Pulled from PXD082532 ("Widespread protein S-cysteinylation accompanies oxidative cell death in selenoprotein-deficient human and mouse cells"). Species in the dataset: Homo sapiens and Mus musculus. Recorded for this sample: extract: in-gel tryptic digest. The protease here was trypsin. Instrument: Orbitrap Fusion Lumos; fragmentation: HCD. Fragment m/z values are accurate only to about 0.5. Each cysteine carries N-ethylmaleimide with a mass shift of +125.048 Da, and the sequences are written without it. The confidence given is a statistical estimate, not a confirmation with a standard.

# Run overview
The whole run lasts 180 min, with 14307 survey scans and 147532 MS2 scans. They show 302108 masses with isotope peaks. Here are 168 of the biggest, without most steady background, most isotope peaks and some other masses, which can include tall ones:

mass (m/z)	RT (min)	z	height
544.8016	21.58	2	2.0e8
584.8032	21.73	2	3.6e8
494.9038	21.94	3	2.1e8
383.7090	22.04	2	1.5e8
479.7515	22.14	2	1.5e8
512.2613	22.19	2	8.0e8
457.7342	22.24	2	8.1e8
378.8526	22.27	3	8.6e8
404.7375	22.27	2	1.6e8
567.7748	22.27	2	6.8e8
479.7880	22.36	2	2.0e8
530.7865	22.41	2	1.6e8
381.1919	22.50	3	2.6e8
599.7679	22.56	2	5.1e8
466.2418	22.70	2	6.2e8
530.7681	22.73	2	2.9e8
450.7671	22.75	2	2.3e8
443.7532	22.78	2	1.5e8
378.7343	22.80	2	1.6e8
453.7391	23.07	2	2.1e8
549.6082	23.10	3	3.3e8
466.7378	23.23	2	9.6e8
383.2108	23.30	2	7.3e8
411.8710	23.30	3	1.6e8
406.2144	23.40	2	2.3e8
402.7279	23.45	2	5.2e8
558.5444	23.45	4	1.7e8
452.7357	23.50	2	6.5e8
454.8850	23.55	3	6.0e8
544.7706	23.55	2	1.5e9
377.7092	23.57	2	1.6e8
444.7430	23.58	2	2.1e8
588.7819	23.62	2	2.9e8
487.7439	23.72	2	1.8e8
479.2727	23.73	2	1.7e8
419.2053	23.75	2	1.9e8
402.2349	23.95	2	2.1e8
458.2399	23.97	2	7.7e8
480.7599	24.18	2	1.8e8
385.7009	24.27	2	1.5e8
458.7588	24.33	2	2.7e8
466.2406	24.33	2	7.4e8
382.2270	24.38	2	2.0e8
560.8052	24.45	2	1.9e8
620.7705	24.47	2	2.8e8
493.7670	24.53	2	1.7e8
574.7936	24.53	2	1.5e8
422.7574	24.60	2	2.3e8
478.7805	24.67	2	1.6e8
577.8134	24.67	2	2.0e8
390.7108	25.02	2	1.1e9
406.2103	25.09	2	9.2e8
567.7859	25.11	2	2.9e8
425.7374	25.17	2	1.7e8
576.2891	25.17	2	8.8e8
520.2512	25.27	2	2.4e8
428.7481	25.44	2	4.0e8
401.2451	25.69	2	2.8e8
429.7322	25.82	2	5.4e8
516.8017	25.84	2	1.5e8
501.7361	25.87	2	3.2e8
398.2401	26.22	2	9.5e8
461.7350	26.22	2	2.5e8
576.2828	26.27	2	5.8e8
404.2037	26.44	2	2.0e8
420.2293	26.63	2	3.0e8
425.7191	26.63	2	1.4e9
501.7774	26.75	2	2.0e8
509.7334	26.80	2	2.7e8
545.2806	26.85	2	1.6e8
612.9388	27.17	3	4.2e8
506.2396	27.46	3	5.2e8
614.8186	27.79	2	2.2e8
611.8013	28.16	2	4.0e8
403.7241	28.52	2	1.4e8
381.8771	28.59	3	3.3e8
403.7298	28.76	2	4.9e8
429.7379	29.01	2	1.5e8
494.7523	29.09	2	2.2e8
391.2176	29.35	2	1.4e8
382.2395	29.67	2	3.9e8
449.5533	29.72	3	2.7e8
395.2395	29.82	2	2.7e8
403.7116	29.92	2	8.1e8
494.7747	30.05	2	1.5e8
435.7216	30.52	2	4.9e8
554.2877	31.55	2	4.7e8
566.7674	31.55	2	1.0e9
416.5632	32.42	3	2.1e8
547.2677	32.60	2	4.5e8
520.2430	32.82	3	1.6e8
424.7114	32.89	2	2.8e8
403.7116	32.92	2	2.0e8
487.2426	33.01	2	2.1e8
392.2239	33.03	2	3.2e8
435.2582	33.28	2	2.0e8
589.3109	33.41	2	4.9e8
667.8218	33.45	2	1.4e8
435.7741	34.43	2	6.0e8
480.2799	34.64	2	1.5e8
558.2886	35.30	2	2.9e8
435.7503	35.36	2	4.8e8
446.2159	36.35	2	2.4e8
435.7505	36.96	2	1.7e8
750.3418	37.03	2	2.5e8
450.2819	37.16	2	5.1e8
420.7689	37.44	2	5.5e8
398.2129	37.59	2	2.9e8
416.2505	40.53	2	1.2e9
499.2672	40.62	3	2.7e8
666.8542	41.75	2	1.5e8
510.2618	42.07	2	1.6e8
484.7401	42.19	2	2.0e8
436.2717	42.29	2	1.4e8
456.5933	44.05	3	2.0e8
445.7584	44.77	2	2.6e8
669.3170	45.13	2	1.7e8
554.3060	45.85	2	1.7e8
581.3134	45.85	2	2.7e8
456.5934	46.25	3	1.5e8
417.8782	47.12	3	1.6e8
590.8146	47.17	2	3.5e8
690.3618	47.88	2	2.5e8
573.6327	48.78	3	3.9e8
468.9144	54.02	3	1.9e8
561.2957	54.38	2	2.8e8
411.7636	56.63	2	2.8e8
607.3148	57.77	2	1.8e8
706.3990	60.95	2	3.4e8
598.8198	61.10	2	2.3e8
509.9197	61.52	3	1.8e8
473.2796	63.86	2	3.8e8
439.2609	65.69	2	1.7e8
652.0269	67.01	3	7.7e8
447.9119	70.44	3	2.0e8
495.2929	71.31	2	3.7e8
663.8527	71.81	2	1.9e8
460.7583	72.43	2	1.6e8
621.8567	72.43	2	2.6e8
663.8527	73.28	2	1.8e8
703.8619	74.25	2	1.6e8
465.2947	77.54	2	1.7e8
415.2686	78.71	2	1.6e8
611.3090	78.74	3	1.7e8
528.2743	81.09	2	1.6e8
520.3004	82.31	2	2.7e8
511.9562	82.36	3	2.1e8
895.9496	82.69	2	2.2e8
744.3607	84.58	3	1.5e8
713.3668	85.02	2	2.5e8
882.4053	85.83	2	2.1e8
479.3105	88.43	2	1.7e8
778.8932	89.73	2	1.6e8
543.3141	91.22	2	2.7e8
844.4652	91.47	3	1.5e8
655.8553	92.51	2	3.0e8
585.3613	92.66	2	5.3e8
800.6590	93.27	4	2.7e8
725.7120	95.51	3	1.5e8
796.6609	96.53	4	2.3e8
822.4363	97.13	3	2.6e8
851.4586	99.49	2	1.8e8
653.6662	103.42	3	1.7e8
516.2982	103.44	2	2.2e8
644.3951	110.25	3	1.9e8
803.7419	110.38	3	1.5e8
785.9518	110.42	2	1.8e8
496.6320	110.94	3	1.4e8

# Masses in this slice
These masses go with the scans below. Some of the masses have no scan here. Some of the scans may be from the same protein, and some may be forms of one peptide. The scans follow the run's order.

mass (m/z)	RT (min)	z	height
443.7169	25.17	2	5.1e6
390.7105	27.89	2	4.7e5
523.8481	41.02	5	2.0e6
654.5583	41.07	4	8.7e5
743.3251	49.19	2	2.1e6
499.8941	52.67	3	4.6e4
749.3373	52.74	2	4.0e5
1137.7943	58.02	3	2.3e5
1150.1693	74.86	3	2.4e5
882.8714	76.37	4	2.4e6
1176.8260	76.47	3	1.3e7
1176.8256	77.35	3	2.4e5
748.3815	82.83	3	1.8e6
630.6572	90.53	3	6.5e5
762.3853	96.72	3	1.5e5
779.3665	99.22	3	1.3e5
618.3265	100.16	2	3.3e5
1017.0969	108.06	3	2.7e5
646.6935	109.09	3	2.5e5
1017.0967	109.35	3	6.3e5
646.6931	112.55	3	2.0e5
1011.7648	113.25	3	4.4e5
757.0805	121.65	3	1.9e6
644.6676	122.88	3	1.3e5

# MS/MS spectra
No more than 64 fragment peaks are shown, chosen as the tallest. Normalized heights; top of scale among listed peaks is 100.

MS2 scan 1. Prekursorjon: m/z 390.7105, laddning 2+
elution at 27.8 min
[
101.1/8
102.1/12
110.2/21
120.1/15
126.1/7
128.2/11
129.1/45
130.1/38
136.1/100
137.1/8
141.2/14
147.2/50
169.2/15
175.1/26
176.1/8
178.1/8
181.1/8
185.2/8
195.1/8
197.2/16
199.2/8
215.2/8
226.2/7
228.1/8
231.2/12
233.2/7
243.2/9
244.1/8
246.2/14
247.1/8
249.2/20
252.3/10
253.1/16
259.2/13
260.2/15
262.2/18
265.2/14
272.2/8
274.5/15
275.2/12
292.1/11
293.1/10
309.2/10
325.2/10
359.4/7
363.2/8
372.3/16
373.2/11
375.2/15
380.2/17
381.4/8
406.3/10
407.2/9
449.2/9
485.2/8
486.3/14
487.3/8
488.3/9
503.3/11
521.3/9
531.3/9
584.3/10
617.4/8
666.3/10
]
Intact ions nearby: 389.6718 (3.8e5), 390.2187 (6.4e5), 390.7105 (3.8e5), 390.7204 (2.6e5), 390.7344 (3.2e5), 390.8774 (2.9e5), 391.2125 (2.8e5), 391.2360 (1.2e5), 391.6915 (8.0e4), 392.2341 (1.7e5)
Ion assignments: none
Candidates: none found

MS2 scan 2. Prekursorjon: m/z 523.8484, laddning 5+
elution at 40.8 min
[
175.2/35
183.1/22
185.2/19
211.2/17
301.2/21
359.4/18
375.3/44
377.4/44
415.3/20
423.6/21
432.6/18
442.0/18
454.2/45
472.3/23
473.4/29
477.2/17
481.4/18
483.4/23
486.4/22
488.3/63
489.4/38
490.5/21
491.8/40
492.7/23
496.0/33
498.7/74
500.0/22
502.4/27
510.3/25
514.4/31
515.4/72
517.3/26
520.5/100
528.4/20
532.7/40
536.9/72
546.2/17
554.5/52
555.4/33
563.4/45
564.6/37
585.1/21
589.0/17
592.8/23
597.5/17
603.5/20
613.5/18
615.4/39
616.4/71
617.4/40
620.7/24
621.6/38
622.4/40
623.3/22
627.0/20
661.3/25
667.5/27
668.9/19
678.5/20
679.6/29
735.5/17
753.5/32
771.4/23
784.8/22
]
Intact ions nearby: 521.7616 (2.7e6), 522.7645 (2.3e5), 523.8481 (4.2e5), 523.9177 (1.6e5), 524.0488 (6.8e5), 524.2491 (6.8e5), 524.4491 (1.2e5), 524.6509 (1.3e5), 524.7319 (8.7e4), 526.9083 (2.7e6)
Ion assignments:
* 175.2 = y1 +R
* 375.3 = y3 +SL
* 488.3 = y4 +L
* 616.4 = y5 +Q
* 753.5 = y6 +H
* 377.4 = y6(2+)
* 784.8 = y13(2+)
* 615.4 = y15(3+) +FK
* 472.3 = b4
* 520.5 = precursor-H2O(5+)
Candidates:
- (+42.01)-ADKDYHFKVDNDENEHQLSLR, very likely, 90%
Source protein: Nucleophosmin (NPM1, P06748, Homo sapiens)

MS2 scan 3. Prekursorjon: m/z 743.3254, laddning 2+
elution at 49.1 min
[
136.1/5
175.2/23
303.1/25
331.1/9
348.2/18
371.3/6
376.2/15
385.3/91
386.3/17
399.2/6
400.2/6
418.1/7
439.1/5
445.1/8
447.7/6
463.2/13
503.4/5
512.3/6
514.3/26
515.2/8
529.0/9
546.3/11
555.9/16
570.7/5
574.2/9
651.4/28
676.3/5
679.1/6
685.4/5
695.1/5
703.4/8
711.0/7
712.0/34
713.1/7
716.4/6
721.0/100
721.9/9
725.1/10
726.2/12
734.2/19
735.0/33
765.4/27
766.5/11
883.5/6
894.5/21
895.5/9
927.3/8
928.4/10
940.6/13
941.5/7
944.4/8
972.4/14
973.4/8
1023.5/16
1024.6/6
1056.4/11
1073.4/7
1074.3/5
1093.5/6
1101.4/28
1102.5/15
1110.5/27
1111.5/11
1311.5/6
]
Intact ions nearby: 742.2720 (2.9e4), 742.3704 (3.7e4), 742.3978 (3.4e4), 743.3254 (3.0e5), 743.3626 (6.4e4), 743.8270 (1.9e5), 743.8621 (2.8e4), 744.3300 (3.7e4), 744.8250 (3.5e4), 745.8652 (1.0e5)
Ion assignments:
* 175.2 = y1 +R
* 385.3 = y3 +PL
* 514.3 = y4 +E
* 651.4 = y5 +H
* 765.4 = y6 +N
* 894.5 = y7 +E
* 447.7 = y7(2+)
* 1023.5 = y8 +E
* 512.3 = y8(2+)
* 1110.5 = y9 +S
* 555.9 = y9(2+)
* 376.2 = b2 +CF
* 463.2 = b3 +S
* 972.4 = b7
* 1101.4 = b8 +E
* 1311.5 = b10 +PL
* 503.4 = y8-H2O(2+)
* 1093.5 = y9-NH3
* 445.1 = b3-H2O
* 574.2 = b4-H2O
* 348.2 = a2
* 944.4 = a7
* 1073.4 = a8
* 734.2 = precursor-H2O(2+)
* 386.3 = y3+i
* 515.2 = y4+i
* 766.5 = y6+i
* 895.5 = y7+i
* 973.4 = b7+i
* 1024.6 = y8+i
* 1102.5 = b8+i
* 1111.5 = y9+i
Candidates:
- CFSEENHEPLR, near certain, 99%
Source protein: Vacuolar protein sorting-associated protein 35 (VPS35, Q96QK1, Homo sapiens)

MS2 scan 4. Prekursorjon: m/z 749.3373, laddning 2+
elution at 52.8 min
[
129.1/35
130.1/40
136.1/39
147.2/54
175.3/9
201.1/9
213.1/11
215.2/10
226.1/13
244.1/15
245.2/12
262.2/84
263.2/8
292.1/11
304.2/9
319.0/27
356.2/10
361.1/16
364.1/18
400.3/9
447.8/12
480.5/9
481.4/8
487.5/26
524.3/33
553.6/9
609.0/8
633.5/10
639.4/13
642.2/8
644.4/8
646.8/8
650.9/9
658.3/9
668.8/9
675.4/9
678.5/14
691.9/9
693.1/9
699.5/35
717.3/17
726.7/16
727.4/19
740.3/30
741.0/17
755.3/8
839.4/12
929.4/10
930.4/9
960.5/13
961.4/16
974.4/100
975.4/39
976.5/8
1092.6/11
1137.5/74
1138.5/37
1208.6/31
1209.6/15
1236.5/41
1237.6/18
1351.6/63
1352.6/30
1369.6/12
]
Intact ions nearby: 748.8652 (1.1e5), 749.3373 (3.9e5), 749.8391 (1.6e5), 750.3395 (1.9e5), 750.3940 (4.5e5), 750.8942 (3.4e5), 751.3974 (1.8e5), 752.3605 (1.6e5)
Ion assignments:
* 147.2 = y1 +K
* 262.2 = y2 +D
* 361.1 = y3 +V
* 524.3 = y4 +Y
* 639.4 = y5 +D
* 447.8 = y7(2+) +RV
* 974.4 = b7
* 1137.5 = b8 +Y
* 1236.5 = b9 +V
* 1351.6 = b10 +D
* 129.1 = y1-H2O
* 130.1 = y1-NH3
* 244.1 = y2-H2O
* 201.1 = a1
* 364.1 = a2
* 740.3 = precursor-H2O(2+)
* 136.1 = Imm-Y
* 975.4 = b7+i
* 1138.5 = b8+i
* 1237.6 = b9+i
* 1352.6 = b10+i
Candidates:
- CYPDRVDYVDK, near certain, 99%
Source protein: Vacuolar protein sorting-associated protein 35 (VPS35, Q96QK1, Homo sapiens)

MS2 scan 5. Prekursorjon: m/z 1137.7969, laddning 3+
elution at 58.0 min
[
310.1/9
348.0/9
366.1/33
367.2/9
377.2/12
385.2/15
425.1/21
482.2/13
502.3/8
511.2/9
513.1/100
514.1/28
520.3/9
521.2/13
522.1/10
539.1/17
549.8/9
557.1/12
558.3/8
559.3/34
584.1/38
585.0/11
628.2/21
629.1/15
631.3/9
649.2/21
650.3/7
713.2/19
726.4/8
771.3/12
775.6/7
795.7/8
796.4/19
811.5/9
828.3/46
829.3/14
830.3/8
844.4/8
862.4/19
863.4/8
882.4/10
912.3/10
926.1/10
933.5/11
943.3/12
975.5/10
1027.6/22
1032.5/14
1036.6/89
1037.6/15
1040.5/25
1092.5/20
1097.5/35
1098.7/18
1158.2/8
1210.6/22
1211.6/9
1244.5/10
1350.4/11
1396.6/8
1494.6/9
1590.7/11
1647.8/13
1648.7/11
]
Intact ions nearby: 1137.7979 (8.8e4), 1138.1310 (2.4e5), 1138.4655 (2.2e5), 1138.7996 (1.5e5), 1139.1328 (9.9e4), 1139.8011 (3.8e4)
Ion assignments:
* 502.3 = y4
* 559.3 = y5 +G
* 771.3 = y7 +PD
* 828.3 = y8 +G
* 943.3 = y9 +D
* 1040.5 = y10 +P
* 1097.5 = y11 +G
* 1210.6 = y12 +L
* 1396.6 = y14 +GE
* 1590.7 = y16 +PP
* 1647.8 = y17 +G
* 1036.6 = y21(2+)
* 1350.4 = y28(2+)
* 366.1 = b5
* 513.1 = b6 +M(+15.99)
* 584.1 = b7 +A
* 713.2 = b8 +E
* 1092.5 = b24-H2O(2+)
* 1158.2 = y24(2+) or b25(2+)
* 367.2 = b5+i
* 514.1 = b6+i
* 585.0 = b7+i
* 829.3 = y8+i
* 1098.7 = y11+i
* 1211.6 = y12+i
* 1648.7 = y17+i
Candidates:
- GGGGDM(+15.99)AEPSEAGDAPPDDGPPGELGPDGPDGPEEK and a sodium ion in place of a proton (+21.982 Da), position not fixed by the fragments, toss-up, 40%
Source protein: U1 small nuclear ribonucleoprotein 70 kDa (SNRNP70, P08621, Homo sapiens), if the peptide is right

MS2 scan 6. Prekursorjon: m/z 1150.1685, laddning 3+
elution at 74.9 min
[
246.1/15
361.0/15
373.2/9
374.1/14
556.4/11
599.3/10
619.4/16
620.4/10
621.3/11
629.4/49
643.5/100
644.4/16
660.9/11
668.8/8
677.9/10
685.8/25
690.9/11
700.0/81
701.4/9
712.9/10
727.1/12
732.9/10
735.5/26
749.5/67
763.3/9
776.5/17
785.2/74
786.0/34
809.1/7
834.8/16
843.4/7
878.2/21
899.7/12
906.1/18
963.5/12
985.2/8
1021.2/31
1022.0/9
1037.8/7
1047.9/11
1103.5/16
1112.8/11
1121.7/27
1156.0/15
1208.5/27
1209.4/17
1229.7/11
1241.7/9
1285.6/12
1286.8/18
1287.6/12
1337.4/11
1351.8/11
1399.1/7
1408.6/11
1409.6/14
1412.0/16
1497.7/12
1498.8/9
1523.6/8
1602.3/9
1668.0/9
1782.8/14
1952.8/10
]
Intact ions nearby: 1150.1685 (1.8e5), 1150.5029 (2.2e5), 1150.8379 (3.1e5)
Ion assignments:
* 246.1 = y2 +VK
* 361.0 = y3 +D
* 619.4 = y5 +EE
* 1208.5 = y10
* 1337.4 = y11 +E
* 1408.6 = y12 +A
* 1523.6 = y13 +D
* 1287.6 = y23(2+)
* 1412.0 = y25(2+) +HI
* 373.2 = b3 +CGS
* 763.3 = b7
* 1285.6 = b12
* 643.5 = b12(2+)
* 700.0 = b13(2+) +L
* 1497.7 = b14 +V
* 749.5 = b14(2+)
* 785.2 = b15(2+) +A
* 1668.0 = b16 +V
* 834.8 = b16(2+)
* 1021.2 = b19(2+) +EED
* 1286.8 = b24(2+)
* 1602.3 = b29(2+)
* 1103.5 = y9-H2O
* 963.5 = b9 or b18(2+)
* 1156.0 = b22-NH3(2+) or b22-H2O(2+)
* 1209.4 = y10+i
* 1498.8 = b14+i
Candidates:
- CGSGPVHISGQHLVAVEEDAESEDEEEEDVK, near certain, 99%
Source protein: Nucleophosmin (NPM1, P06748, Homo sapiens)

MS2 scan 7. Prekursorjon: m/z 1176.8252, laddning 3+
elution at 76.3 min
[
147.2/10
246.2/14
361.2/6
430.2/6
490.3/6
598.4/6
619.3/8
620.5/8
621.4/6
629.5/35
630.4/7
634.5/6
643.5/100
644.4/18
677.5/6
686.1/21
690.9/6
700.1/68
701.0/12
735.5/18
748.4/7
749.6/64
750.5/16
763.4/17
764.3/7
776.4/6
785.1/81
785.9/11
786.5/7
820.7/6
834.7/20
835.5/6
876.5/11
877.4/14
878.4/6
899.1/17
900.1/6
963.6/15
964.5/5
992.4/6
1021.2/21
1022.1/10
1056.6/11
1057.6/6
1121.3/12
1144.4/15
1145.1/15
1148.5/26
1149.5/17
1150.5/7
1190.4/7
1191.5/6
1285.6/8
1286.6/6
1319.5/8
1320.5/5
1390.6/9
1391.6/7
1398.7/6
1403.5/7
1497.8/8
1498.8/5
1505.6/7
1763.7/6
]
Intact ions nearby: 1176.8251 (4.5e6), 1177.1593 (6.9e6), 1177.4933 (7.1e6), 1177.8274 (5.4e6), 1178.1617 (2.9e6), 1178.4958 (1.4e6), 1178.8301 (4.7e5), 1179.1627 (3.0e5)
Against scan 6, this peptide measures about 79.97 Da heavier. The peaks in common include scan 6's b14, b14(2+), b15(2+), b16(2+), b19(2+), y2, y3 and y5.
Ion assignments:
* 147.2 = y1 +K
* 246.2 = y2 +V
* 361.2 = y3 +D
* 490.3 = y4 +E
* 619.3 = y5 +E
* 748.4 = y6 +E
* 877.4 = y7 +E
* 992.4 = y8 +D
* 430.2 = b4
* 763.4 = b7 +PVH
* 876.5 = b8 +I
* 1148.5 = b11 +SGQ
* 1285.6 = b12 +H
* 643.5 = b12(2+)
* 1398.7 = b13 +L
* 700.1 = b13(2+)
* 1497.8 = b14 +V
* 749.6 = b14(2+)
* 785.1 = b15(2+) +A
* 834.7 = b16(2+) +V
* 899.1 = b17(2+) +E
* 963.6 = b18(2+) +E
* 1021.2 = b19(2+) +D
* 1056.6 = b20(2+) +A
* 1121.3 = b21(2+) +E
* 1190.4 = y10-H3PO4
* 1319.5 = y11-H3PO4
* 1390.6 = y12-H3PO4
* 1505.6 = y13-H3PO4
* 1763.7 = y15-H3PO4
* 1144.4 = precursor-H3PO4(3+)
* 764.3 = b7+i
* 878.4 = y7+i
* 1149.5 = b11+i
* 1191.5 = y10-H3PO4+i
* 1286.6 = b12+i
* 1320.5 = y11-H3PO4+i
* 1391.6 = y12-H3PO4+i
* 1498.8 = b14+i
Candidates:
- CGSGPVHISGQHLVAVEEDAES(+79.97)EDEEEEDVK, very likely, 95%
Source protein: Nucleophosmin (NPM1, P06748, Homo sapiens)

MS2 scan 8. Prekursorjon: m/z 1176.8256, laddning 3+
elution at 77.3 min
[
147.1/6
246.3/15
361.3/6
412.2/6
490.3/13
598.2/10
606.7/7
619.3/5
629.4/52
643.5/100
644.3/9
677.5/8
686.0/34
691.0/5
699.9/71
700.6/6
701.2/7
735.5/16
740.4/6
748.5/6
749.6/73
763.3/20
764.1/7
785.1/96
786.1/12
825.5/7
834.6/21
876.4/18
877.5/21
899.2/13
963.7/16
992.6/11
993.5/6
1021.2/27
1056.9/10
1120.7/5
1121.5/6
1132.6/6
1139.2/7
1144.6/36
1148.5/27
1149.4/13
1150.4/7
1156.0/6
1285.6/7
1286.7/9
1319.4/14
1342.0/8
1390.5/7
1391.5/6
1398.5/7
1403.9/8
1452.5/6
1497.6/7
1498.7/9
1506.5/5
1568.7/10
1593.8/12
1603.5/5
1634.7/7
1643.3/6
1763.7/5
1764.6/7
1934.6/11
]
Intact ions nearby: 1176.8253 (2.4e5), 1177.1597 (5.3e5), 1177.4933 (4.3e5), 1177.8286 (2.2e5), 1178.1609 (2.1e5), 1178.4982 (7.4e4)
Same precursor as scan 7. Shared peaks include that scan's y1, y2, y3, y4, y5, y6, y7 and y8.
Ion assignments:
* 147.1 = y1 +K
* 246.3 = y2 +V
* 361.3 = y3 +D
* 490.3 = y4 +E
* 619.3 = y5 +E
* 748.5 = y6 +E
* 877.5 = y7 +E
* 992.6 = y8 +D
* 1121.5 = y9 +E
* 1603.5 = y13
* 763.3 = b7
* 876.4 = b8 +I
* 1148.5 = b11 +SGQ
* 1285.6 = b12 +H
* 643.5 = b12(2+)
* 699.9 = b13(2+) +L
* 1497.6 = b14 +V
* 749.6 = b14(2+)
* 1568.7 = b15 +A
* 785.1 = b15(2+)
* 834.6 = b16(2+) +V
* 899.2 = b17(2+) +E
* 1021.2 = b19(2+) +ED
* 1319.4 = y11-H3PO4
* 1390.5 = y12-H3PO4
* 1634.7 = y14-H3PO4
* 1763.7 = y15-H3PO4
* 412.2 = b4-H2O
* 825.5 = b16-H2O(2+)
* 1156.0 = b22-H3PO4(2+)
* 1342.0 = b25-H3PO4(2+)
* 735.5 = a7
* 1120.7 = a11
* 963.7 = b18(2+) or b9
* 1144.6 = precursor-H3PO4(3+)
* 764.1 = b7+i
* 993.5 = y8+i
* 1149.4 = b11+i
* 1391.5 = y12-H3PO4+i
* 1764.6 = y15-H3PO4+i
Candidates:
- CGSGPVHISGQHLVAVEEDAES(+79.97)EDEEEEDVK, very likely, 95%
Source protein: Nucleophosmin (NPM1, P06748, Homo sapiens)

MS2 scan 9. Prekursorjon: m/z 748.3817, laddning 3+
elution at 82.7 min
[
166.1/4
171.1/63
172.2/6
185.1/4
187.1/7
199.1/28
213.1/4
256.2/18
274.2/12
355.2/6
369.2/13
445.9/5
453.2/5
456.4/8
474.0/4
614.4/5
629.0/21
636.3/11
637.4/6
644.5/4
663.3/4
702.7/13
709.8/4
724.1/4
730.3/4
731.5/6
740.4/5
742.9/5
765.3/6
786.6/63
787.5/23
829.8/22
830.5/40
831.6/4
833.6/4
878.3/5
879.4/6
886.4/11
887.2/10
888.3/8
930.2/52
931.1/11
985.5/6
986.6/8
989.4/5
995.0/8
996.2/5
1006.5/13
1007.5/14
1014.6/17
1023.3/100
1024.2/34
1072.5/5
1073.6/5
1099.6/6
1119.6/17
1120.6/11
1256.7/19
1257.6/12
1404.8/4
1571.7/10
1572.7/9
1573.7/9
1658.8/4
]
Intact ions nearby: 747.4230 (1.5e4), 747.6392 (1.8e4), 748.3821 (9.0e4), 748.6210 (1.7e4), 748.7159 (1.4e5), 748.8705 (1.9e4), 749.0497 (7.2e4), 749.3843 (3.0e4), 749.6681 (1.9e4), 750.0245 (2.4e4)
Ion assignments:
* 636.3 = y6
* 765.3 = y7 +E
* 1006.5 = y9 +QL
* 1119.6 = y10 +L
* 1256.7 = y11 +H
* 629.0 = y11(2+)
* 702.7 = y12(2+) +F
* 1571.7 = y14 +PA
* 786.6 = y14(2+)
* 1658.8 = y15 +S
* 829.8 = y15(2+)
* 886.4 = y16(2+) +L
* 930.2 = y17(2+) +S
* 1023.3 = y19(2+) +GE
* 1072.5 = y20(2+) +V
* 199.1 = b2 +VV
* 256.2 = b3 +G
* 989.4 = y9-NH3
* 985.5 = y18-H2O(2+)
* 171.1 = a2
* 637.4 = y6+i
* 1120.6 = y10+i
* 1257.6 = y11+i
* 1572.7 = y14+i
Candidates:
- VVGESLSPAFHLQLEESTGSR, near certain, 99%
Source protein: Serine palmitoyltransferase 1 (SPTLC1, O15269, Homo sapiens)

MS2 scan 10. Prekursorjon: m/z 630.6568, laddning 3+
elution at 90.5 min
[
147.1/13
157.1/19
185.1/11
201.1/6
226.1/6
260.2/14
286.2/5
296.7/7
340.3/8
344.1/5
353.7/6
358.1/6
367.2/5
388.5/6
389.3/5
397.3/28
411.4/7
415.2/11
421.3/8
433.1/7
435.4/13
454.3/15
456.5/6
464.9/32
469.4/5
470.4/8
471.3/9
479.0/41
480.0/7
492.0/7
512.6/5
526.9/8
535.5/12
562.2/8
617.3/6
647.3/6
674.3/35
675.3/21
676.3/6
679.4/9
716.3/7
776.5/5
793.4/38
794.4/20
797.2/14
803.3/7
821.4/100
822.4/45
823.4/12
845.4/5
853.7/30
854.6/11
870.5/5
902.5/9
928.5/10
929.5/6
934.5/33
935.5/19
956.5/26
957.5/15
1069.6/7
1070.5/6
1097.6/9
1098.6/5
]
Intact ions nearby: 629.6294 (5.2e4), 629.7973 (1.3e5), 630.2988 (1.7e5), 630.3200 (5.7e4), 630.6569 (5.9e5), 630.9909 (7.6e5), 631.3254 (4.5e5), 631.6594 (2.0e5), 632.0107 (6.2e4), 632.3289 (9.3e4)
Ion assignments:
* 147.1 = y1 +K
* 260.2 = y2 +L
* 617.3 = y4 +CE
* 674.3 = y5 +G
* 821.4 = y6 +F
* 411.4 = y6(2+)
* 934.5 = y7 +L
* 1097.6 = y8 +Y
* 797.2 = y12(2+)
* 853.7 = y13(2+) +L
* 185.1 = b2 +SP
* 454.3 = b4 +LR
* 679.4 = b6 +PQ
* 340.3 = b6(2+)
* 793.4 = b7 +N
* 397.3 = b7(2+)
* 956.5 = b8 +Y
* 479.0 = b8(2+)
* 1069.6 = b9 +L
* 535.5 = b9(2+)
* 803.3 = y6-H2O
* 776.5 = b7-NH3
* 157.1 = a2
* 794.4 = b7+i
* 822.4 = y6+i
* 935.5 = y7+i
* 957.5 = b8+i
* 1098.6 = y8+i
Candidates:
- SPLRPQNYLFGCELK, near certain, 99%
Source protein: Nucleophosmin (NPM1, P06748, Homo sapiens)

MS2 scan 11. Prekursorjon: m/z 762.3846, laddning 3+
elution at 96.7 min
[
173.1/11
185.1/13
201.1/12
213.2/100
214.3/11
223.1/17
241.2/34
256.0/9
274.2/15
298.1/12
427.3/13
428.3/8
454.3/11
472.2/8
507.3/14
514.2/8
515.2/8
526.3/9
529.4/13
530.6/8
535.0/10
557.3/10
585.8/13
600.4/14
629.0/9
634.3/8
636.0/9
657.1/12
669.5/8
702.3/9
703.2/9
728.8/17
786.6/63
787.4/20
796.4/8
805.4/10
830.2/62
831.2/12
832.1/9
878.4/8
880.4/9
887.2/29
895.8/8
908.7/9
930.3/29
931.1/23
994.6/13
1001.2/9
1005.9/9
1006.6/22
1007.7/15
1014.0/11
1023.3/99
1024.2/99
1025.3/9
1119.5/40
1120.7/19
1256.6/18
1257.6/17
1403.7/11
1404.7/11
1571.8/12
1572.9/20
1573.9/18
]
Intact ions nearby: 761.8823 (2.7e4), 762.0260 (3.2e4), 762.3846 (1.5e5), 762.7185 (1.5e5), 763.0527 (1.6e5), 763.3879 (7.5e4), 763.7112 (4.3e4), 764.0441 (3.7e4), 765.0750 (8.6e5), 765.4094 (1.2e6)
Relative to scan 9, the neutral mass is about 42.01 Da heavier. The peaks in common include that scan's y11, y11(2+), y12(2+), y14, y14(2+), y15(2+), y17(2+) and y19(2+). Moved by the same mass: scan 9's b2 to 241.2, b3 to 298.1.
Ion assignments:
* 507.3 = y5
* 878.4 = y8 +LEE
* 1006.6 = y9 +Q
* 1119.5 = y10 +L
* 1256.6 = y11 +H
* 629.0 = y11(2+)
* 1403.7 = y12 +F
* 702.3 = y12(2+)
* 1571.8 = y14 +PA
* 786.6 = y14(2+)
* 830.2 = y15(2+) +S
* 930.3 = y17(2+) +SL
* 994.6 = y18(2+) +E
* 1023.3 = y19(2+) +G
* 241.2 = b2 +(+42.01)-VV
* 298.1 = b3 +G
* 427.3 = b4 +E
* 514.2 = b5 +S
* 515.2 = b10(2+)
* 223.1 = b2-H2O
* 213.2 = a2
* 1007.7 = y9+i
* 1120.7 = y10+i
* 1257.6 = y11+i
* 1404.7 = y12+i
Candidates:
- (+42.01)-VVGESLSPAFHLQLEESTGSR, very likely, 85%
Source protein: Serine palmitoyltransferase 1 (SPTLC1, O15269, Homo sapiens)

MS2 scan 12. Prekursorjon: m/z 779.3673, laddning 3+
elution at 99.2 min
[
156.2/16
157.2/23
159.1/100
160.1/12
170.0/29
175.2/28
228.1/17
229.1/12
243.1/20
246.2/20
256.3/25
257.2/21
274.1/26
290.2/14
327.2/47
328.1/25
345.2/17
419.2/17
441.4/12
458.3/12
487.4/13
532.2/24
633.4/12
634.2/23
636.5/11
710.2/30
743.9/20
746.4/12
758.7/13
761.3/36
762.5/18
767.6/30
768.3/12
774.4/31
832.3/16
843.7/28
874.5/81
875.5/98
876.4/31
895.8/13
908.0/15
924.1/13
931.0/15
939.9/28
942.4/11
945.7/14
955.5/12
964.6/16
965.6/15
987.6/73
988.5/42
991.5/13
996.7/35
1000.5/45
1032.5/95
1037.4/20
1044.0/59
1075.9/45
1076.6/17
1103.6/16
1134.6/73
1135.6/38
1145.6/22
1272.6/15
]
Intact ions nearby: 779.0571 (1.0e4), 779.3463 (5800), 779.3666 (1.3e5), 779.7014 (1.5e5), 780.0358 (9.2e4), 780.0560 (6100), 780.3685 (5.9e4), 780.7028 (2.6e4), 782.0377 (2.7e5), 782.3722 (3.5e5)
Ion assignments:
* 175.2 = y1 +R
* 290.2 = y2 +D
* 419.2 = y3 +E
* 532.2 = y4 +L
* 633.4 = y5 +T
* 761.3 = y6 +Q
* 874.5 = y7 +L
* 987.6 = y8 +I
* 1134.6 = y9 +F
* 636.5 = y10(2+) +H
* 710.2 = y11(2+) +M(+15.99)
* 767.6 = y12(2+) +D
* 832.3 = y13(2+) +E
* 875.5 = y14(2+) +S
* 939.9 = y15(2+) +E
* 996.7 = y16(2+) +L
* 1075.9 = y18(2+) +SA
* 274.1 = b2 +WS
* 345.2 = b3 +A
* 458.3 = b4 +L
* 157.2 = y1-H2O
* 931.0 = y15-H2O(2+)
* 327.2 = b3-H2O
* 159.1 = Imm-W
* 762.5 = y6+i
* 988.5 = y8+i
* 1135.6 = y9+i
Candidates:
- WSALESEDM(+15.99)HFILQTLEDR, near certain, 99%
Source protein: Ribonuclease P protein subunit p38 (RPP38, P78345, Homo sapiens)

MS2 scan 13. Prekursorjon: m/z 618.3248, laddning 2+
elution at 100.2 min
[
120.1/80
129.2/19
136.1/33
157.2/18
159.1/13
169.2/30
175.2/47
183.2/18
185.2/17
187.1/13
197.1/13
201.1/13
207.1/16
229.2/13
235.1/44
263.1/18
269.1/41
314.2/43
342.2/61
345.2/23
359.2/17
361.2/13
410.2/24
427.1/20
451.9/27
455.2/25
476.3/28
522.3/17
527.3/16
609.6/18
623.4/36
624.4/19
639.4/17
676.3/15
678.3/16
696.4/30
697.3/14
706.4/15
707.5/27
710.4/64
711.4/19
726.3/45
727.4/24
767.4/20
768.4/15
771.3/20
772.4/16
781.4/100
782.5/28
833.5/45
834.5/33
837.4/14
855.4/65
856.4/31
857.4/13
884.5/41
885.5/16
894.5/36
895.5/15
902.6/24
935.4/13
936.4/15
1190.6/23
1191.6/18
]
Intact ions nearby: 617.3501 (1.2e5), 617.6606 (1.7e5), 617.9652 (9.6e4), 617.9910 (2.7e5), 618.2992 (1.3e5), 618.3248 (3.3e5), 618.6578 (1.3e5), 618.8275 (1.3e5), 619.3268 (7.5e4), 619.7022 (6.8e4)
Ion assignments:
* 175.2 = y1 +R
* 359.2 = y3 +LA
* 522.3 = y4 +Y
* 623.4 = y5 +T
* 710.4 = y6 +S
* 781.4 = y7 +A
* 894.5 = y8 +L
* 342.2 = b2 +CL
* 455.2 = b3 +L
* 157.2 = y1-H2O
* 229.2 = y2-NH3
* 696.4 = b6-H2O
* 201.1 = a1
* 314.2 = a2
* 609.6 = precursor-H2O(2+)
* 136.1 = Imm-Y
* 624.4 = y5+i
* 697.3 = b6-H2O+i
* 711.4 = y6+i
* 782.5 = y7+i
* 895.5 = y8+i
Candidates:
- CLLASTYLAR, near certain, 99%
Source protein: Ubiquitin carboxyl-terminal hydrolase 24 (USP24, Q9UPU5, Homo sapiens)

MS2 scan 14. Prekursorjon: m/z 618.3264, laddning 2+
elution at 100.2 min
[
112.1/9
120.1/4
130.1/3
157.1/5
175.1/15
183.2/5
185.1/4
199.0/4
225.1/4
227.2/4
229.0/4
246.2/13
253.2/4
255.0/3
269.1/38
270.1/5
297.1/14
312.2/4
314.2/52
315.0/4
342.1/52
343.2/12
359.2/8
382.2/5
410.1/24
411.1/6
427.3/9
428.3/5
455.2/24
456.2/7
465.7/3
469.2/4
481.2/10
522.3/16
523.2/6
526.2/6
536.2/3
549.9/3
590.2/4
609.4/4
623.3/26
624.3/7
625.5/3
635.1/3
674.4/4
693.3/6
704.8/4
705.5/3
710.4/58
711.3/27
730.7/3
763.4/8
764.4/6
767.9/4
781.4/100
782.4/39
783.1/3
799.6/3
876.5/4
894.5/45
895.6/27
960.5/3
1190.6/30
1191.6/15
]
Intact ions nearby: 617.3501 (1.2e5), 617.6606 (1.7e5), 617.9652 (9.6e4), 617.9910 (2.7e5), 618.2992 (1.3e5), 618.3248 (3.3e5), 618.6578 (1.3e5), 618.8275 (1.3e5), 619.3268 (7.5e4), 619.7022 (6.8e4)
Same precursor as scan 13 and at about the same time. The peaks in common include scan 13's b3, y1, y3, y4, y5, y6, y7 and y8.
Ion assignments:
* 175.1 = y1 +R
* 246.2 = y2 +A
* 359.2 = y3 +L
* 522.3 = y4 +Y
* 623.3 = y5 +T
* 312.2 = y5(2+)
* 710.4 = y6 +S
* 781.4 = y7 +A
* 894.5 = y8 +L
* 342.1 = b2 +CL
* 455.2 = b3 +L
* 526.2 = b4 +A
* 157.1 = y1-H2O
* 229.0 = y2-NH3
* 693.3 = y6-NH3
* 763.4 = y7-H2O
* 876.5 = y8-H2O
* 314.2 = a2
* 427.3 = a3
* 609.4 = precursor-H2O(2+)
* 456.2 = b3+i
* 523.2 = y4+i
* 624.3 = y5+i
* 711.3 = y6+i
* 782.4 = y7+i
* 895.6 = y8+i
Candidates:
- CLLASTYLAR, near certain, 99%
Source protein: Ubiquitin carboxyl-terminal hydrolase 24 (USP24, Q9UPU5, Homo sapiens)

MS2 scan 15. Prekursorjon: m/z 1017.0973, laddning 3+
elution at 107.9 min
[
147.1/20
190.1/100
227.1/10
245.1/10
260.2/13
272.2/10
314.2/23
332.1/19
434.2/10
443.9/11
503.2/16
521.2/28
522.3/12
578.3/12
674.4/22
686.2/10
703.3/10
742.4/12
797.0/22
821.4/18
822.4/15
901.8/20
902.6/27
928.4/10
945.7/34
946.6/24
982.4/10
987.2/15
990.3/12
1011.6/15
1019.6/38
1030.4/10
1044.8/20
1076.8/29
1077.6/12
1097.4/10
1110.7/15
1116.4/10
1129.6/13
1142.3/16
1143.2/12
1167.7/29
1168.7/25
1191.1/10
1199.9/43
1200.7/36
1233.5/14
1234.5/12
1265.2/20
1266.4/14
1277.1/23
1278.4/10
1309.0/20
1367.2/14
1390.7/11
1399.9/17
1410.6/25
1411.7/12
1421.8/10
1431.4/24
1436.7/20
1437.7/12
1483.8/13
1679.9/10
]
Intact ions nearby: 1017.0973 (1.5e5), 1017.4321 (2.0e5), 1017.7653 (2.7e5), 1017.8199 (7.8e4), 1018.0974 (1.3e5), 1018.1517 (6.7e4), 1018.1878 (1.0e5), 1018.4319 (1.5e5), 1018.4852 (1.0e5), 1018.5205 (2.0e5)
Against scan 10, the neutral mass is about 1159.32 Da heavier. Shared peaks include scan 10's y1, y2, y5, y6, y8 and y12(2+).
Ion assignments:
* 147.1 = y1 +K
* 260.2 = y2 +L
* 674.4 = y5 +GCE
* 821.4 = y6 +F
* 1097.4 = y8 +YL
* 1436.7 = y11 +PQN
* 797.0 = y12(2+) +R
* 945.7 = y15(2+) +SPL
* 1076.8 = y17(2+) +DM(+15.99)
* 1199.9 = y19(2+) +DM
* 1265.2 = y20(2+) +M
* 1309.0 = y21(2+) +S
* 190.1 = b1 +(+42.01)-M(+15.99)
* 434.2 = b3 +ED
* 521.2 = b4 +S
* 1421.8 = y23-H2O(2+)
* 503.2 = b4-H2O
* 1142.3 = b9-H2O or y18(2+)
* 522.3 = b4+i
* 1437.7 = y11+i
Candidates:
- (+42.01)-M(+15.99)EDSMDMDM(+15.99)SPLRPQNYLFGCELK, likely, 70%
- (+42.01)-M(+15.99)EDSMDM(+15.99)DMSPLRPQNYLFGCELK, long shot, 25%
Source protein: Nucleophosmin (NPM1, P06748, Homo sapiens)

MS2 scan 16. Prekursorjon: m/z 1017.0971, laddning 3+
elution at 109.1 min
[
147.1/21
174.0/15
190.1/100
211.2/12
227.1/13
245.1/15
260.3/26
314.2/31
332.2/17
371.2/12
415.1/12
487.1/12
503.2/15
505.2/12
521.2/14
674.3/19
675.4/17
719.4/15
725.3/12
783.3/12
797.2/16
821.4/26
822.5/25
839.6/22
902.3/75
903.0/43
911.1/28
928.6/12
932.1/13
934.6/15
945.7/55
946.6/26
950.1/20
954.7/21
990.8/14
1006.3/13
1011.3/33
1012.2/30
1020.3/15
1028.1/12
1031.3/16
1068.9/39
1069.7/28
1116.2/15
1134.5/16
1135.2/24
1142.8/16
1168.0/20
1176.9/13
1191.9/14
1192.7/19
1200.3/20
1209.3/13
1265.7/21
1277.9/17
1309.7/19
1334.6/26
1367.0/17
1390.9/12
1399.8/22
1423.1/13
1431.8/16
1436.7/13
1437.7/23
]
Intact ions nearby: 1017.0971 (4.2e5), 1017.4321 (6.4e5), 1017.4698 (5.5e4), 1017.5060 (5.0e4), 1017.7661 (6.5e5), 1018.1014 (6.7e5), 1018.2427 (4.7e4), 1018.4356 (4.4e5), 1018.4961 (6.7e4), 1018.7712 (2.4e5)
Compared with scan 10, this peptide measures about 1159.32 Da heavier. Shared peaks include scan 10's y1, y2, y5, y6, y7 and y12(2+).
Ion assignments:
* 147.1 = y1 +K
* 260.3 = y2 +L
* 674.3 = y5 +GCE
* 821.4 = y6 +F
* 934.6 = y7 +L
* 1436.7 = y11
* 797.2 = y12(2+) +R
* 902.3 = y14(2+) +PL
* 945.7 = y15(2+) +S
* 1068.9 = y17(2+) +DM
* 1134.5 = y18(2+) +M
* 1191.9 = y19(2+) +D
* 190.1 = b1 +(+42.01)-M(+15.99)
* 521.2 = b4 +EDS
* 783.3 = b6 +M(+15.99)D
* 371.2 = y3-H2O
* 503.2 = b4-H2O
* 911.1 = b15-H2O(2+) or y22(3+)
Candidates:
- (+42.01)-M(+15.99)EDSM(+15.99)DMDMSPLRPQNYLFGCELK, likely, 80%
- (+42.01)-MEDSM(+15.99)DM(+15.99)DMSPLRPQNYLFGCELK, long shot, 10%
- (+42.01)-M(+15.99)EDSMDM(+15.99)DMSPLRPQNYLFGCELK, long shot, 5%
Source protein: Nucleophosmin (NPM1, P06748, Homo sapiens)

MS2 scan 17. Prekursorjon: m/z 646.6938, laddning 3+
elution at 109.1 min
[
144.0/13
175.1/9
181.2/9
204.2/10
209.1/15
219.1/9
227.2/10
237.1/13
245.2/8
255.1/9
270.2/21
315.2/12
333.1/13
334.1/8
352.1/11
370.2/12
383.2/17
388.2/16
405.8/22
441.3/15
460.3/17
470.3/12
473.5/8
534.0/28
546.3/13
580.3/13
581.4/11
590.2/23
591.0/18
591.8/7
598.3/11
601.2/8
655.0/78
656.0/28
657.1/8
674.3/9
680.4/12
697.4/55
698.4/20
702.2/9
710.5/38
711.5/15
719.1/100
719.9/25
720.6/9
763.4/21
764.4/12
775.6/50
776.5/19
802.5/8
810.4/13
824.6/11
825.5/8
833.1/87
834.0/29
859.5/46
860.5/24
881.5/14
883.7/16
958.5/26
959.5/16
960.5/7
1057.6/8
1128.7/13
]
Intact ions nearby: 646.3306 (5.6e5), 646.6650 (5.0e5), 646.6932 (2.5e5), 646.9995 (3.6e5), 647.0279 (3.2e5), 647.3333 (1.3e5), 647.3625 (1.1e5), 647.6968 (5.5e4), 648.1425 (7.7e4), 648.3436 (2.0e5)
Ion assignments:
* 204.2 = y2 +GK
* 333.1 = y3 +E
* 546.3 = y5 +NV
* 674.3 = y6 +Q
* 802.5 = y7 +Q
* 859.5 = y8 +G
* 958.5 = y9 +V
* 1057.6 = y10 +V
* 1128.7 = y11 +A
* 270.2 = b2 +(+42.01)-IN
* 383.2 = b3 +I
* 470.3 = b4 +S
* 598.3 = b5 +Q
* 810.4 = b7 +VI
* 881.5 = b8 +A
* 315.2 = y3-H2O
* 580.3 = b5-H2O
* 680.4 = b6-NH3
* 697.4 = b6 or b13(2+)
* 860.5 = y8+i
* 959.5 = y9+i
Candidates:
- (+42.01)-INISQVIAVVGQQNVEGK, very likely, 85%
Source protein: DNA-directed RNA polymerase II subunit RPB1 (Polr2a, P08775, Mus musculus)

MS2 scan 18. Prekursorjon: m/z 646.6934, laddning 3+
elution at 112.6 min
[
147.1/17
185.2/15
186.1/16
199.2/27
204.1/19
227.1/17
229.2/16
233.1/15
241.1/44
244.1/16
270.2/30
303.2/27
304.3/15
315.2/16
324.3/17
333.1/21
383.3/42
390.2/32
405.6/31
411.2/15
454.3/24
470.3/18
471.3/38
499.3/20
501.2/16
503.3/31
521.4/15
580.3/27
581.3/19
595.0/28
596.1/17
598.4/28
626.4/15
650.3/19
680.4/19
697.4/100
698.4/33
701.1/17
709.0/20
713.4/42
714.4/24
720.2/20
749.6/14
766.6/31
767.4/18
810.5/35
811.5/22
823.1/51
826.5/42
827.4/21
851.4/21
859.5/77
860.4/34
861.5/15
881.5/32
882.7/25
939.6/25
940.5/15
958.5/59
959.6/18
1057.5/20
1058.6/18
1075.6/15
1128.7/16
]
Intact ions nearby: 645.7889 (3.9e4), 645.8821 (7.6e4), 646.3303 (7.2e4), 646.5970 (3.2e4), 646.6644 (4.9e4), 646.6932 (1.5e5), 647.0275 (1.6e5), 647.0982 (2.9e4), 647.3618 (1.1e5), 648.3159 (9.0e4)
Same precursor as scan 17, but 4 min later. Shared peaks include scan 17's b7, b8, y2, y3, y8, y9, y10 and y11.
Ion assignments:
* 147.1 = y1 +K
* 204.1 = y2 +G
* 333.1 = y3 +E
* 859.5 = y8
* 958.5 = y9 +V
* 1057.5 = y10 +V
* 1128.7 = y11 +A
* 270.2 = b2 +(+42.01)-IN
* 383.3 = b3 +I
* 470.3 = b4 +S
* 598.4 = b5 +Q
* 697.4 = b6 +V
* 810.5 = b7 +I
* 881.5 = b8 +A
* 315.2 = y3-H2O
* 580.3 = b5-H2O
* 680.4 = b6-NH3
* 698.4 = b6+i
* 811.5 = b7+i
* 860.4 = y8+i
* 959.6 = y9+i
Candidates:
- (+42.01)-INISQVIAVVGQQNVEGK, very likely, 90%
Source protein: DNA-directed RNA polymerase II subunit RPB1 (Polr2a, P08775, Mus musculus)

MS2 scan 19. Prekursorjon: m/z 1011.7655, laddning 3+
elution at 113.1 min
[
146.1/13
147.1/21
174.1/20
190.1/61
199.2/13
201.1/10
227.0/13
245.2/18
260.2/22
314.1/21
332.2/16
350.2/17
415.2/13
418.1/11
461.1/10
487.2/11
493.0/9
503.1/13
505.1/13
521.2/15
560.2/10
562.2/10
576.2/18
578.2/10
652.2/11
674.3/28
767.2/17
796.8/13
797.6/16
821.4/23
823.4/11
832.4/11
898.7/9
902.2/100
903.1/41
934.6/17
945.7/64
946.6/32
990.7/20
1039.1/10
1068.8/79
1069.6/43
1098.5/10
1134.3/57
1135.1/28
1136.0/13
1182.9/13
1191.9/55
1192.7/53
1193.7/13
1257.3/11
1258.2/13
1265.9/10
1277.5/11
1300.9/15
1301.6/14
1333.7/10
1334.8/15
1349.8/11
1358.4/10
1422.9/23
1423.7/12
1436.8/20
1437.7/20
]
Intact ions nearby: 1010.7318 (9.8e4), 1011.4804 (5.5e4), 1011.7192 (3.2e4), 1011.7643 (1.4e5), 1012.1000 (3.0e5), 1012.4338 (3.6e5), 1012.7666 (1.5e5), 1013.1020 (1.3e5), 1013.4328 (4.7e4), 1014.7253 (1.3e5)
Ion assignments:
* 147.1 = y1 +K
* 260.2 = y2 +L
* 674.3 = y5 +GCE
* 821.4 = y6 +F
* 934.6 = y7 +L
* 1436.8 = y11
* 902.2 = y14(2+) +PLR
* 945.7 = y15(2+) +S
* 1068.8 = y17(2+) +DM
* 1134.3 = y18(2+) +M
* 1191.9 = y19(2+) +D
* 174.1 = b1 +(+42.01)-M
* 418.1 = b3 +ED
* 505.1 = b4 +S
* 652.2 = b5 +M(+15.99)
* 767.2 = b6 +D
* 487.2 = b4-H2O
* 146.1 = a1
* 1437.7 = y11+i
Candidates:
- (+42.01)-MEDSM(+15.99)DMDMSPLRPQNYLFGCELK, toss-up, 50%
- (+42.01)-M(+15.99)EDSMDMDMSPLRPQNYLFGCELK, toss-up, 50%
Source protein: Nucleophosmin (NPM1, P06748, Homo sapiens)

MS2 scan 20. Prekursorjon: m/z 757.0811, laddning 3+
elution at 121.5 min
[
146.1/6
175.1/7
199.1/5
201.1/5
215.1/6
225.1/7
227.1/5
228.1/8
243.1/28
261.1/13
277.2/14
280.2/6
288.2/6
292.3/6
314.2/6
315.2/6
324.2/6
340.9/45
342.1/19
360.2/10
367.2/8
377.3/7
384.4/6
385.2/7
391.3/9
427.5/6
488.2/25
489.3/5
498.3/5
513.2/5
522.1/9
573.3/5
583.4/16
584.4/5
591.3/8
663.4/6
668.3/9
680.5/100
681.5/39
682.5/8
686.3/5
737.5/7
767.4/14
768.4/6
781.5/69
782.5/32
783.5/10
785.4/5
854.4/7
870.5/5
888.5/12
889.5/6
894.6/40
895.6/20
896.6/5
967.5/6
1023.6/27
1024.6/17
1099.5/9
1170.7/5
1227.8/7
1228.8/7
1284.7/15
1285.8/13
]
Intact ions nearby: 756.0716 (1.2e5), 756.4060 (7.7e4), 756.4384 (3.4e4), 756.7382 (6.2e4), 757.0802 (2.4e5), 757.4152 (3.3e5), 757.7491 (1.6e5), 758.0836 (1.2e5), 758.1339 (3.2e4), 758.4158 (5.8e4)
Ion assignments:
* 175.1 = y1 +R
* 288.2 = y2 +L
* 583.4 = y5 +PVV
* 292.3 = y5(2+)
* 680.5 = y6 +P
* 340.9 = y6(2+)
* 781.5 = y7 +T
* 391.3 = y7(2+)
* 894.6 = y8 +I
* 1023.6 = y9 +E
* 1170.7 = y10 +F
* 1227.8 = y11 +G
* 1284.7 = y12 +G
* 261.1 = b2 +(+26.02)-M(+15.99)S
* 360.2 = b3 +V
* 488.2 = b4 +Q
* 686.3 = b6 +PT
* 785.4 = b7 +V
* 522.1 = b10(2+) +SLG
* 1099.5 = b11 +G
* 663.4 = y6-NH3
* 243.1 = b2-H2O
* 668.3 = b6-H2O
* 767.4 = b7-H2O
* 854.4 = b8-H2O
* 967.5 = b9-H2O
* 146.1 = a1
* 489.3 = b4+i
* 584.4 = y5+i
* 681.5 = y6+i
* 782.5 = y7+i
* 895.6 = y8+i
* 1024.6 = y9+i
* 1285.8 = y12+i
Candidates:
- (+26.02)-M(+15.99)SVQPTVSLGGFEITPPVVLR, likely, 70%
Source protein: Nucleophosmin (NPM1, P06748, Homo sapiens), if the peptide is right

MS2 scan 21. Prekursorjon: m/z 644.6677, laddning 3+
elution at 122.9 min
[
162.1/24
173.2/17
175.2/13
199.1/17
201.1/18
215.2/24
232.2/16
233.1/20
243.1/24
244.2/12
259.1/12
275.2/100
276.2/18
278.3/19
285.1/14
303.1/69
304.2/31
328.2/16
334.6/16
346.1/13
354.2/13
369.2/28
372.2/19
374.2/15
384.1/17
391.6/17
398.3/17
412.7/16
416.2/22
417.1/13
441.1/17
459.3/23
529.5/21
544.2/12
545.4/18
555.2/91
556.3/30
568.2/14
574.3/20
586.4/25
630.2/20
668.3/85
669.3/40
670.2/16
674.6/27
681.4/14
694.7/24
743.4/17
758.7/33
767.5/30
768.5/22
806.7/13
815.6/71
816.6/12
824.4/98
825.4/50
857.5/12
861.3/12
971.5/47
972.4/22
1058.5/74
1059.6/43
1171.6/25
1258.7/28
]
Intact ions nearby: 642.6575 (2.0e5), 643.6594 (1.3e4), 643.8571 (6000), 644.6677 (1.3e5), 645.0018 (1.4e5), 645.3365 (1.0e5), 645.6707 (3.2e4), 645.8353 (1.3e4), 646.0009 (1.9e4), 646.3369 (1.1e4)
Ion assignments:
* 175.2 = y1 +R
* 232.2 = y2 +G
* 369.2 = y3 +H
* 555.2 = y5 +GE
* 278.3 = y5(2+)
* 668.3 = y6 +L
* 334.6 = y6(2+)
* 767.5 = y7 +V
* 824.4 = y8 +G
* 412.7 = y8(2+)
* 971.5 = y9 +F
* 1058.5 = y10 +S
* 1171.6 = y11 +L
* 586.4 = y11(2+)
* 1258.7 = y12 +S
* 694.7 = y13(2+) +E
* 758.7 = y14(2+) +E
* 815.6 = y15(2+) +L
* 544.2 = y15(3+)
* 303.1 = b2 +(+42.01)-IF
* 416.2 = b3 +L
* 545.4 = b4 +E
* 285.1 = b2-H2O
* 398.3 = b3-H2O
* 574.3 = b10-H2O(2+)
* 275.2 = a2
* 556.3 = y5+i
* 669.3 = y6+i
* 825.4 = y8+i
* 972.4 = y9+i
* 1059.6 = y10+i
Candidates:
- (+42.01)-IFLEESLSFGVLGEHGR, likely, 75%
Source protein: Serine palmitoyltransferase 1 (SPTLC1, O15269, Homo sapiens), if the peptide is right

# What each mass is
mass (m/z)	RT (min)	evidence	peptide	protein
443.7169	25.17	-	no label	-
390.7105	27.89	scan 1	no label	-
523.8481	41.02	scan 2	(+42.01)-ADKDYHFKVDNDENEHQLSLR	NPM1
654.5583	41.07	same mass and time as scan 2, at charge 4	(+42.01)-ADKDYHFKVDNDENEHQLSLR	NPM1
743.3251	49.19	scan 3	CFSEENHEPLR	VPS35
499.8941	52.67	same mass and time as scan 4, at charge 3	CYPDRVDYVDK	VPS35
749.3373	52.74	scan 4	CYPDRVDYVDK	VPS35
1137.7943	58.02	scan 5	GGGGDM(+15.99)AEPSEAGDAPPDDGPPGELGPDGPDGPEEK with a sodium ion in place of a proton (+21.982 Da) (unlocalised) (only a guess)	SNRNP70, if the peptide is right
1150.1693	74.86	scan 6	CGSGPVHISGQHLVAVEEDAESEDEEEEDVK	NPM1
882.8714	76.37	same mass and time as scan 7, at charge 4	CGSGPVHISGQHLVAVEEDAES(+79.97)EDEEEEDVK	NPM1
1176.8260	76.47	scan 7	CGSGPVHISGQHLVAVEEDAES(+79.97)EDEEEEDVK	NPM1
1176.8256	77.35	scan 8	CGSGPVHISGQHLVAVEEDAES(+79.97)EDEEEEDVK	NPM1
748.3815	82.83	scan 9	VVGESLSPAFHLQLEESTGSR	SPTLC1
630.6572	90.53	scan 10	SPLRPQNYLFGCELK	NPM1
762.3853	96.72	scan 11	(+42.01)-VVGESLSPAFHLQLEESTGSR	SPTLC1
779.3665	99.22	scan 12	WSALESEDM(+15.99)HFILQTLEDR	RPP38
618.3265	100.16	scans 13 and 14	CLLASTYLAR	USP24
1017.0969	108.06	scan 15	(+42.01)-M(+15.99)EDSMDMDM(+15.99)SPLRPQNYLFGCELK (site uncertain)	NPM1
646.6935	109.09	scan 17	(+42.01)-INISQVIAVVGQQNVEGK	Polr2a
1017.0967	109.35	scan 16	(+42.01)-M(+15.99)EDSM(+15.99)DMDMSPLRPQNYLFGCELK (site uncertain)	NPM1
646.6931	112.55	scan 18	(+42.01)-INISQVIAVVGQQNVEGK	Polr2a
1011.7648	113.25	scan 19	(+42.01)-MEDSM(+15.99)DMDMSPLRPQNYLFGCELK (site uncertain)	NPM1
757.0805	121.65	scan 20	(+26.02)-M(+15.99)SVQPTVSLGGFEITPPVVLR (uncertain)	NPM1, if the peptide is right
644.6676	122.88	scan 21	(+42.01)-IFLEESLSFGVLGEHGR (uncertain)	SPTLC1, if the peptide is right

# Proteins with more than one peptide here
- Scans 2, 6, 7, 8, 10, 15, 16 and 19: 4 peptides of Nucleophosmin (NPM1, P06748, Homo sapiens). These scans cover residues 1-45 and 104-134 of its 294 residues. Scan 20 may belong here too.
- Scans 3 and 4: 2 peptides of Vacuolar protein sorting-associated protein 35 (VPS35, Q96QK1, Homo sapiens). These scans cover residues 361-371 and 640-650 of its 796 residues.